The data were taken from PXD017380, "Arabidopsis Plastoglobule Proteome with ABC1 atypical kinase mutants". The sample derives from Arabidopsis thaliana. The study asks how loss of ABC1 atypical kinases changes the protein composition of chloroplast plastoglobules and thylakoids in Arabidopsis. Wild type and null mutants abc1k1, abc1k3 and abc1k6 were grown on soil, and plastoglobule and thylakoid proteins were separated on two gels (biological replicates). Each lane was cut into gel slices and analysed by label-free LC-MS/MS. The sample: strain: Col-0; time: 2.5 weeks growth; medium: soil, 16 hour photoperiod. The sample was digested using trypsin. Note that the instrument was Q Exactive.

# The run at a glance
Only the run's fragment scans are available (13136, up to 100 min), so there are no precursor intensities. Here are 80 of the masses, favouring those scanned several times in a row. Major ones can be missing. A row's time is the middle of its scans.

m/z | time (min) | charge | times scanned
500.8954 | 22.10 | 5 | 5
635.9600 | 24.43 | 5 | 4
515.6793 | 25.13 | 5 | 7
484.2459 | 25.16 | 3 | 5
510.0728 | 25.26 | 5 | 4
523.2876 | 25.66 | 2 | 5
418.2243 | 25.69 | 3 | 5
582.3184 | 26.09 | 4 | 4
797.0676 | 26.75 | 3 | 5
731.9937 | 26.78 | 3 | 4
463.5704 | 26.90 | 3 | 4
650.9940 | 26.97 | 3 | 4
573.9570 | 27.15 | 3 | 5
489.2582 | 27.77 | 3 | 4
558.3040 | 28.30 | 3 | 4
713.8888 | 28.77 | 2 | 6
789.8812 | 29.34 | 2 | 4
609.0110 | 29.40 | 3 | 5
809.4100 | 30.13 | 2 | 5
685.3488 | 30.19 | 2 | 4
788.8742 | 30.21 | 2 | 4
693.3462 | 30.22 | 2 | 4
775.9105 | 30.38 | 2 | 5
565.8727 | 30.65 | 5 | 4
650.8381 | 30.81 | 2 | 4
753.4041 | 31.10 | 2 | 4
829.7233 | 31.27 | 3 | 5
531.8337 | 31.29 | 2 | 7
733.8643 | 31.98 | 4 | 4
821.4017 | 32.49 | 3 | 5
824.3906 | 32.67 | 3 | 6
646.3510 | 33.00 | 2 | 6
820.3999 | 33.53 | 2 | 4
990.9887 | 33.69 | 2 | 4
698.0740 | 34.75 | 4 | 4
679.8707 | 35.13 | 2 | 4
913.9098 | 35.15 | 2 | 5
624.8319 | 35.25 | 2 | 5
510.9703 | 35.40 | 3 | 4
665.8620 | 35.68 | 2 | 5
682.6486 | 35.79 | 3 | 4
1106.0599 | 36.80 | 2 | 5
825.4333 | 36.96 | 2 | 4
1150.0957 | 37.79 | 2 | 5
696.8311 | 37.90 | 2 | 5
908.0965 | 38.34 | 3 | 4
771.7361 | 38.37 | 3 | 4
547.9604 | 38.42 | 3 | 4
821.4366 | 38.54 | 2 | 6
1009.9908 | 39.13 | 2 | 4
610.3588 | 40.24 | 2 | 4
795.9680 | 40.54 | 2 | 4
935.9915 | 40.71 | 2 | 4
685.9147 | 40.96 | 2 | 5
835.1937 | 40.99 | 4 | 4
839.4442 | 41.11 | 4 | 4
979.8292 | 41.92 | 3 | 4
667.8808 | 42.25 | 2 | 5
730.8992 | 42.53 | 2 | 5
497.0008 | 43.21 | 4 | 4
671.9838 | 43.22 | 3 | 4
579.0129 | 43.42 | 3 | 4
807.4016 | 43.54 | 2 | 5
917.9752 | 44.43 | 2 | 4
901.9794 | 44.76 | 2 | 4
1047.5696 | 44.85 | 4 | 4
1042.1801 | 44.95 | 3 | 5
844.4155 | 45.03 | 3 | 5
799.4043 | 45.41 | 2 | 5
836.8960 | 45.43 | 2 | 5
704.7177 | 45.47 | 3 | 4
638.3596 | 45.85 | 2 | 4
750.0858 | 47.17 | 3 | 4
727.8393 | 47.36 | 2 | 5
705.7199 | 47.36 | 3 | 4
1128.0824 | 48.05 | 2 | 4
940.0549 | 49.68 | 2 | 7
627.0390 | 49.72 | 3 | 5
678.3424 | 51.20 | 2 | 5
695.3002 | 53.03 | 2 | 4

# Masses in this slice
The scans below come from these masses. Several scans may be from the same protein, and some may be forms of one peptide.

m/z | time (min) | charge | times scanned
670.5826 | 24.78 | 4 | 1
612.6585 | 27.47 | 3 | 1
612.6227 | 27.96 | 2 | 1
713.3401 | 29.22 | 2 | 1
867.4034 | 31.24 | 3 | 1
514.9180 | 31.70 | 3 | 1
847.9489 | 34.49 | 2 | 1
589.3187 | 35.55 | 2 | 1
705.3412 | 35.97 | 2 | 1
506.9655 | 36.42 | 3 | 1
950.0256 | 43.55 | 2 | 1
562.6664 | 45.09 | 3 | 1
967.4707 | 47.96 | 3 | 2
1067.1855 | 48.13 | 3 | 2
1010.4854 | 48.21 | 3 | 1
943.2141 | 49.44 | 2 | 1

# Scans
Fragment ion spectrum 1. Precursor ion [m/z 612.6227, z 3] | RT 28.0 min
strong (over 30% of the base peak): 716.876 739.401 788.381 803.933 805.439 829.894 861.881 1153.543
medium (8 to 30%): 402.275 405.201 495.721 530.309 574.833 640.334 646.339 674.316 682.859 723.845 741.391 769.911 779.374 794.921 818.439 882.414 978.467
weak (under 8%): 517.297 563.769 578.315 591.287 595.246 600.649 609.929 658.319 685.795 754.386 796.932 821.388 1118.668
What each peak is: 402.275 [y4] | 517.297 [y5 +D] | 646.339 [y6 +E] | 818.439 [y8 +TA] | 1153.543 [y11 +GDY] | 674.316 [y12^2+ +H[Carbamidomethyl]] | 723.845 [y13^2+ +V] | 788.381 [y14^2+ +E] | 861.881 [y15^2+ +M[Oxidation]] | 779.374 [y14-H2O^2+] | 829.894 [y15-CH4SO^2+] | 591.287 [p-CH4SO^3+]
Putative IDs:
1. LM[Oxidation]EVH[Carbamidomethyl]GDYTAEDVGVK	moderate, 70%
Source protein: Small ribosomal subunit protein eS1y (RPS3AB, Q42262), if the peptide is right

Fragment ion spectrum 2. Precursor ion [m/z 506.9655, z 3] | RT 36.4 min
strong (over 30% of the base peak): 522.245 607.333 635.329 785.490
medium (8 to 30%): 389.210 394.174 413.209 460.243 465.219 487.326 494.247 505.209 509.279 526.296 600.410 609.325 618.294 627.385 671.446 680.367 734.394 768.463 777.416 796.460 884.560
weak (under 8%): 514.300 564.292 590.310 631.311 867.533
What each peak is: 487.326 [y4] | 600.410 [y5 +L] | 671.446 [y6 +A] | 785.490 [y7 +N] | 884.560 [y8 +V] | 465.219 [b5] | 522.245 [b6 +G] | 635.329 [b7 +L] | 734.394 [b8 +V] | 460.243 [b10^2+ +NA] | 768.463 [y7-NH3] | 867.533 [y8-NH3] | 494.247 [a6] | 607.333 [a7]
Putative IDs:
1. HAANAGLVNALNLIK	very high, 99%
Source protein: L-ascorbate peroxidase S, chloroplastic/mitochondrial (APXS, Q42592)

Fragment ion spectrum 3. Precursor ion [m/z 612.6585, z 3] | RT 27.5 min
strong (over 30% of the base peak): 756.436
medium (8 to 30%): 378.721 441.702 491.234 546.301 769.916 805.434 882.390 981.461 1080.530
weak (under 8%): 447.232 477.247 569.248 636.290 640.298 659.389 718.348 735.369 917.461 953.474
What each peak is: 447.232 [y4] | 546.301 [y5 +V] | 659.389 [y6 +L] | 756.436 [y7 +P] | 378.721 [y7^2+] | 569.248 [b5] | 640.298 [b6 +A] | 882.390 [b9 +GAN] | 441.702 [b9^2+] | 981.461 [b10 +V] | 491.234 [b10^2+] | 1080.530 [b11 +V] | 917.461 [b10-CH4SO]
Putative IDs:
1. VM[Oxidation]QGHAGANVVPLVASNR	high, 90%
Source protein: N-carbamoylputrescine amidase (CPA, Q8VYF5)

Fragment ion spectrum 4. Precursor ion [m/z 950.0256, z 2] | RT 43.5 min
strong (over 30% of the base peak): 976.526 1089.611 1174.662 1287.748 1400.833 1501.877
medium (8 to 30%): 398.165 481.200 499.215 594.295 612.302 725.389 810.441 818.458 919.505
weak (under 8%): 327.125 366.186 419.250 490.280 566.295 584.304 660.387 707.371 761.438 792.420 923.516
What each peak is: nothing assigned
Putative IDs: unknown

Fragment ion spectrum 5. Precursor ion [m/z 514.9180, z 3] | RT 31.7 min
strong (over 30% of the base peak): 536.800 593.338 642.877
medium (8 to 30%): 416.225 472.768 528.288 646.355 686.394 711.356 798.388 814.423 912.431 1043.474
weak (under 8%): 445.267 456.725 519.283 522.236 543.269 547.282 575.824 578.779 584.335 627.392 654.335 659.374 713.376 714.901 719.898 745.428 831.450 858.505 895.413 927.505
What each peak is: 654.335 [y5] | 711.356 [y6 +G] | 798.388 [y7 +S] | 912.431 [y8 +N] | 1043.474 [y9 +M] | 522.236 [y9^2+] | 578.779 [y10^2+ +L] | 895.413 [y8-NH3]
Putative IDs:
1. GLSELMNSGNDIHR	high, 90%
Source protein: RGS1-HXK1-interacting protein 1 (RHIP1, Q84K90)

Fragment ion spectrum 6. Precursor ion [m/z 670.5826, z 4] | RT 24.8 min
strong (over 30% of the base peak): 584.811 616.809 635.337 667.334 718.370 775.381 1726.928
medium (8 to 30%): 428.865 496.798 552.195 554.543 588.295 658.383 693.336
What each peak is: 775.381 [y7] | 588.295 [y10^2+ +PM[Oxidation]R] | 616.809 [y11^2+ +G] | 667.334 [y12^2+ +T] | 658.383 [b6] | 584.811 [y11-CH4SO^2+] | 635.337 [y12-CH4SO^2+]
Putative IDs:
1. KLDSTITNGSNNTTGPM[Oxidation]RPIESSSR	low, 50%
2. KLDSTITNGSNNTTGP[Oxidation]MRPIESSSR	very low, 5%
3. KLDSTITNGSNNTTGPMRP[Oxidation]IESSSR	very low, 5%
The site of the modification is ambiguous.
Source protein: Pyruvate, phosphate dikinase regulatory protein 1, chloroplastic (RP1, O49562), if the peptide is right

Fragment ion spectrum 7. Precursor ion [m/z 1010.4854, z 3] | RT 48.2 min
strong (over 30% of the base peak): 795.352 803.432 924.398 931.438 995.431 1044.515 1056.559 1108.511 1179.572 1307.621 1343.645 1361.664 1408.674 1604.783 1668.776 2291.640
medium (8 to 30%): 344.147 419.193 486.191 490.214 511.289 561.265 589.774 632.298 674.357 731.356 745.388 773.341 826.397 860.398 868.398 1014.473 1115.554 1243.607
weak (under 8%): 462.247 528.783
What each peak is: 632.298 [y4] | 795.352 [y5 +Y] | 924.398 [y6 +E] | 995.431 [y7 +A] | 1108.511 [y8 +L] | 1179.572 [y9 +A] | 1307.621 [y11 +GA] | 1408.674 [y12 +T] | 1668.776 [y14 +PY] | 773.341 [b8] | 1014.473 [b10 +LQ] | 1361.664 [b13 +YLA] | 731.356 [y5-CH4SO] | 860.398 [y6-CH4SO] | 931.438 [y7-CH4SO] | 1044.515 [y8-CH4SO] | 1115.554 [y9-CH4SO] | 826.397 [y14-NH3^2+] | 486.191 [b5-H2O] | 868.398 [b9-H2O] | 1343.645 [b13-H2O] | 1604.783 [b15-NH3] | 419.193 [int PYTG] | 511.289 [int PATLQ] | 674.357 [int PATLQY]
Putative IDs:
1. ETADSPATLQYLAPYTGAALAEYFM[Oxidation]YR	high, 90%
Source protein: ATP synthase subunit alpha, chloroplastic (atpA, P56757)

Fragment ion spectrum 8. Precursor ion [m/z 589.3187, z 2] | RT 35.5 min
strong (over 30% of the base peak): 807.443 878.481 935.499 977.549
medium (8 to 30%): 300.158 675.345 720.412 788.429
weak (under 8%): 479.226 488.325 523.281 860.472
What each peak is: 488.325 [y4] | 720.412 [y6 +MT] | 807.443 [y7 +S] | 878.481 [y8 +A] | 977.549 [y9 +V] | 300.158 [b3 +AEV] | 860.472 [y8-H2O]
Putative IDs:
1. AEVASMTSLLR	very high, 99%
Source protein: RGS1-HXK1-interacting protein 1 (RHIP1, Q84K90)

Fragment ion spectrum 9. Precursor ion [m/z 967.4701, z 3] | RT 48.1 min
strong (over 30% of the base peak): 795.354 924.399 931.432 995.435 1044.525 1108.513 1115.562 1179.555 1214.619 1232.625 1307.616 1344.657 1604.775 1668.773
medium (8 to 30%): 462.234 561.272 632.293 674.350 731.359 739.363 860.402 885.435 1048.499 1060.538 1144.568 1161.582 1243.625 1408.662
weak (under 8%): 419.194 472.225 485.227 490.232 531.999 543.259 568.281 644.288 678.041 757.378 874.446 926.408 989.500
Relative to scan 7, this peptide measures about 129.05 Da lighter. Recurring here: that scan's y5, y6, y7, y8, y9, y11, y12 and y14. Moved by the same mass: scan 7's b8 to 644.288 (b7 here), b10 to 885.435 (b9 here), b13 to 1232.625 (b12 here).
What each peak is: 485.227 [y3 +M[Oxidation]YR] | 632.293 [y4 +F] | 795.354 [y5 +Y] | 924.399 [y6 +E] | 995.435 [y7 +A] | 1108.513 [y8 +L] | 1179.555 [y9 +A] | 1307.616 [y11 +GA] | 1408.662 [y12 +T] | 1668.773 [y14 +PY] | 644.288 [b7] | 757.378 [b8 +L] | 885.435 [b9 +Q] | 1048.499 [b10 +Y] | 1161.582 [b11 +L] | 1232.625 [b12 +A] | 731.359 [y5-CH4SO] | 860.402 [y6-CH4SO] | 931.432 [y7-CH4SO] | 1044.525 [y8-CH4SO] | 1115.562 [y9-CH4SO] | 1344.657 [y12-CH4SO] | 1604.775 [y14-CH4SO] | 739.363 [b8-H2O] | 1144.568 [b11-NH3] | 1214.619 [b12-H2O] | 419.194 [int PYTG] | 490.232 [int PYTGA] | 561.272 [int PYTGAA] | 674.350 [int PATLQY]
Putative IDs:
1. TADSPATLQYLAPYTGAALAEYFM[Oxidation]YR	very high, 99%
Source protein: ATP synthase subunit alpha, chloroplastic (atpA, P56757)

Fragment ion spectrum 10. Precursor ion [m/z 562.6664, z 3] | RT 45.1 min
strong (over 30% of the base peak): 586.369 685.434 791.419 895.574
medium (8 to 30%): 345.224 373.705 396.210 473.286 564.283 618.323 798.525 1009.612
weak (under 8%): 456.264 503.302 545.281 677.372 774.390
What each peak is: 345.224 [y3 +GIR] | 473.286 [y4 +Q] | 586.369 [y5 +L] | 685.434 [y6 +V] | 798.525 [y7 +L] | 895.574 [y8 +P] | 1009.612 [y9 +N] | 564.283 [b5] | 677.372 [b6 +I] | 791.419 [b7 +N] | 456.264 [y4-NH3] | 774.390 [b7-NH3]
Putative IDs:
1. VFGLM[Oxidation]INPLVLQGIR	very high, 99%
Source protein: Pyruvate, phosphate dikinase regulatory protein 1, chloroplastic (RP1, O49562)

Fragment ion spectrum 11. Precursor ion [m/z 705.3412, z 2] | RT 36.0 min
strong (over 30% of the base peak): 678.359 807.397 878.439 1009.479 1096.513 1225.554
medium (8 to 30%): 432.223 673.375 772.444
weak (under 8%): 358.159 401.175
What each peak is: 432.223 [y3 +EQR] | 678.359 [y5 +FV] | 807.397 [y6 +E] | 878.439 [y7 +A] | 1009.479 [y8 +M] | 1096.513 [y9 +S] | 1225.554 [y10 +E]
Putative IDs:
1. LAESMAEFVEQR	very high, 99%
Source protein: Probable dolichyl-diphosphooligosaccharide--protein glycosyltransferase subunit 3B (OST3B, Q9SYB5)

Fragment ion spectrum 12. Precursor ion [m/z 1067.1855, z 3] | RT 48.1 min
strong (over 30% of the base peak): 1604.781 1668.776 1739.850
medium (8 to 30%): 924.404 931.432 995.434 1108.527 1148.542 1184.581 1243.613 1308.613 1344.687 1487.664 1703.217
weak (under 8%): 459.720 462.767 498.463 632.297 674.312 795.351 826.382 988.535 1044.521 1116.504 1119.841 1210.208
Compared with scan 7, this peptide measures about 170.10 Da heavier. Recurring here: scan 7's y4, y5, y6, y7, y8 and y14. Shifted by that mass: that scan's b10 to 1184.581 (b12 here).
What each peak is: 632.297 [y4] | 795.351 [y5 +Y] | 924.404 [y6 +E] | 995.434 [y7 +A] | 1108.527 [y8 +L] | 1668.776 [y14] | 1739.850 [y15 +A] | 674.312 [b7] | 1184.581 [b12] | 931.432 [y7-CH4SO] | 1044.521 [y8-CH4SO] | 1604.781 [y14-CH4SO] | 826.382 [y14-NH3^2+]
Putative IDs:
1. VAETADSPATLQYLAPYTGAALAEYFM[Oxidation]YR	high, 90%
Source protein: ATP synthase subunit alpha, chloroplastic (atpA, P56757)

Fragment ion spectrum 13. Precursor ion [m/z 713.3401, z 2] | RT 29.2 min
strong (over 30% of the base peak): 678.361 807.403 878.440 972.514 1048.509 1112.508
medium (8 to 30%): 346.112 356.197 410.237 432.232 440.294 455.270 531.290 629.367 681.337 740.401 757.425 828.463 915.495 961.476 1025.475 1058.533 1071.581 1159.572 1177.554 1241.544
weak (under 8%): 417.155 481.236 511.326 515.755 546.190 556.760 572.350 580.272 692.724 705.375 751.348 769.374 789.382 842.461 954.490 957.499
Against scan 11, this peptide measures about 16.00 Da heavier. Recurring here: that scan's y5, y6 and y7. Moved by the same mass: scan 11's y8 to 1025.475, y9 to 1112.508, y10 to 1241.544.
What each peak is: 531.290 [y4] | 678.361 [y5 +F] | 807.403 [y6 +E] | 878.440 [y7 +A] | 1025.475 [y8 +M[Oxidation]] | 1112.508 [y9 +S] | 556.760 [y9^2+] | 1241.544 [y10 +E] | 961.476 [y8-CH4SO] | 1048.509 [y9-CH4SO] | 1177.554 [y10-CH4SO] | 681.337 [p-CH4SO^2+]
Putative IDs:
1. LAESM[Oxidation]AEFVEQR	very high, 99%
Source protein: Probable dolichyl-diphosphooligosaccharide--protein glycosyltransferase subunit 3B (OST3B, Q9SYB5)
Likely co-fragmented peptide: LGANVGSAQGPTGLGK (2+, m/z 713.89): 629.367 [y7] | 757.425 [y8] | 828.463 [y9] | 915.495 [y10] | 972.514 [y11] | 1071.581 [y12]

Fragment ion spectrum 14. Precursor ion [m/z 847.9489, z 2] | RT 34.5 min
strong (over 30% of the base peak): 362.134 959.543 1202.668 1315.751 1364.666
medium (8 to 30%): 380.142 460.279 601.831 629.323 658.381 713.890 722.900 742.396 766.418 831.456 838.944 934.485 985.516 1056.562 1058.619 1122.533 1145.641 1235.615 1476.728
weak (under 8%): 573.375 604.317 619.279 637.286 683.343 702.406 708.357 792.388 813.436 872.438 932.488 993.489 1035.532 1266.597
What each peak is: 460.279 [y4] | 702.406 [y6 +EL] | 831.456 [y7 +E] | 959.543 [y8 +K] | 1058.619 [y9 +V] | 1145.641 [y10 +S] | 1202.668 [y11 +G] | 601.831 [y11^2+] | 1315.751 [y12 +L] | 658.381 [y12^2+] | 722.900 [y13^2+ +E] | 766.418 [y14^2+ +S] | 380.142 [b3 +YSE] | 637.286 [b6 +LGS] | 993.489 [b9 +VKE] | 1122.533 [b10 +E] | 1235.615 [b11 +L] | 1364.666 [b12 +E] | 813.436 [y7-H2O] | 713.890 [y13-H2O^2+] | 362.134 [b3-H2O] | 619.279 [b6-H2O] | 838.944 [p-H2O^2+]
Putative IDs:
1. YSELGSVKEELELAK	very high, 99%
Source protein: Pyruvate, phosphate dikinase regulatory protein 1, chloroplastic (RP1, O49562)

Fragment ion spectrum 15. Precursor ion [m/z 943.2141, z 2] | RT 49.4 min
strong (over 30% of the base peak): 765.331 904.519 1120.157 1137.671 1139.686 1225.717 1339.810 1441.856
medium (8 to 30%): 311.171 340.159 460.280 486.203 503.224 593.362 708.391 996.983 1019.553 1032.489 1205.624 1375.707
What each peak is: nothing assigned
Putative IDs: no reliable match

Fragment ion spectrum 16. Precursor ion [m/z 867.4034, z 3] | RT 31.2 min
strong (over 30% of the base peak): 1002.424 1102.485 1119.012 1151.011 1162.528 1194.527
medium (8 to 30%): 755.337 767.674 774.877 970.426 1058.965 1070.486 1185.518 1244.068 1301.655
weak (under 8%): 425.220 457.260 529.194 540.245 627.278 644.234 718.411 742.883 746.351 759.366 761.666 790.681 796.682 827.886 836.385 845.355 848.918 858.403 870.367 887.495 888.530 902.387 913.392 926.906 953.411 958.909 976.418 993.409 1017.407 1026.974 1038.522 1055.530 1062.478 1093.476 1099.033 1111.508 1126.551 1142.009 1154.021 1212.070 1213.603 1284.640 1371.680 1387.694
What each peak is: 425.220 [y3 +YSR] | 540.245 [y4 +D] | 627.278 [y5 +S] | 755.337 [y6 +Q] | 870.367 [y7 +D] | 1017.407 [y8 +M[Oxidation]] | 845.355 [y14^2+] | 958.909 [y16^2+ +NL] | 1002.424 [y17^2+ +S] | 1058.965 [y18^2+ +I] | 1102.485 [y19^2+ +S] | 1151.011 [y20^2+ +P] | 767.674 [y20^3+] | 1194.527 [y21^2+ +S] | 1244.068 [y22^2+ +V] | 970.426 [y17-CH4SO^2+] | 993.409 [y17-H2O^2+] | 1026.974 [y18-CH4SO^2+] | 1070.486 [y19-CH4SO^2+] | 1093.476 [y19-H2O^2+] | 1119.012 [y20-CH4SO^2+] | 1142.009 [y20-H2O^2+] | 1162.528 [y21-CH4SO^2+] | 1185.518 [y21-H2O^2+] | 1212.070 [y22-CH4SO^2+]
Putative IDs:
1. LVSPSISNLRDESGQM[Oxidation]DQSDYSR	very high, 99%
Source protein: Probable dolichyl-diphosphooligosaccharide--protein glycosyltransferase subunit 3B (OST3B, Q9SYB5)

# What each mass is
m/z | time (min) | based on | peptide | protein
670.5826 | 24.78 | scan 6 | KLDSTITNGSNNTTGPM[Oxidation]RPIESSSR (only a guess) | RP1, if the peptide is right
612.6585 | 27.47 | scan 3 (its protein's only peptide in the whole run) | VM[Oxidation]QGHAGANVVPLVASNR | CPA (rests on one peptide)
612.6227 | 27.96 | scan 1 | LM[Oxidation]EVH[Carbamidomethyl]GDYTAEDVGVK (uncertain) | RPS3AB, if the peptide is right
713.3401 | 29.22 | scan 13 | LAESM[Oxidation]AEFVEQR | OST3B
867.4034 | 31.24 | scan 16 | LVSPSISNLRDESGQM[Oxidation]DQSDYSR | OST3B
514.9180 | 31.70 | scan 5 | GLSELMNSGNDIHR | RHIP1
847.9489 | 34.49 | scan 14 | YSELGSVKEELELAK | RP1
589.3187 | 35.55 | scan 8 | AEVASMTSLLR | RHIP1
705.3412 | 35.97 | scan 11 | LAESMAEFVEQR | OST3B
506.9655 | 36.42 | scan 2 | HAANAGLVNALNLIK | APXS
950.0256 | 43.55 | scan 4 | unknown | -
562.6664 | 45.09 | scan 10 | VFGLM[Oxidation]INPLVLQGIR | RP1
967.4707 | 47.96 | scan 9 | TADSPATLQYLAPYTGAALAEYFM[Oxidation]YR | atpA
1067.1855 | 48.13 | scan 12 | VAETADSPATLQYLAPYTGAALAEYFM[Oxidation]YR | atpA
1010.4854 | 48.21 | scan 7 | ETADSPATLQYLAPYTGAALAEYFM[Oxidation]YR | atpA
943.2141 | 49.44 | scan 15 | unknown | -

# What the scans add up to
- Scans 5 and 8: 2 peptides of RGS1-HXK1-interacting protein 1 (RHIP1, Q84K90). These scans cover residues 188-201 and 233-243 of its 263 residues.
- Scans 7, 9 and 12: 3 peptides of ATP synthase subunit alpha, chloroplastic (atpA, P56757). These scans cover residues 225-253 of its 507 residues.
- Scans 10 and 14: 2 peptides of Pyruvate, phosphate dikinase regulatory protein 1, chloroplastic (RP1, O49562). These scans cover residues 312-326 and 343-357 of its 403 residues. Scan 6 may belong here too.
- Scans 11, 13 and 16: 2 peptides of Probable dolichyl-diphosphooligosaccharide--protein glycosyltransferase subunit 3B (OST3B, Q9SYB5). These scans cover residues 142-176 of its 346 residues.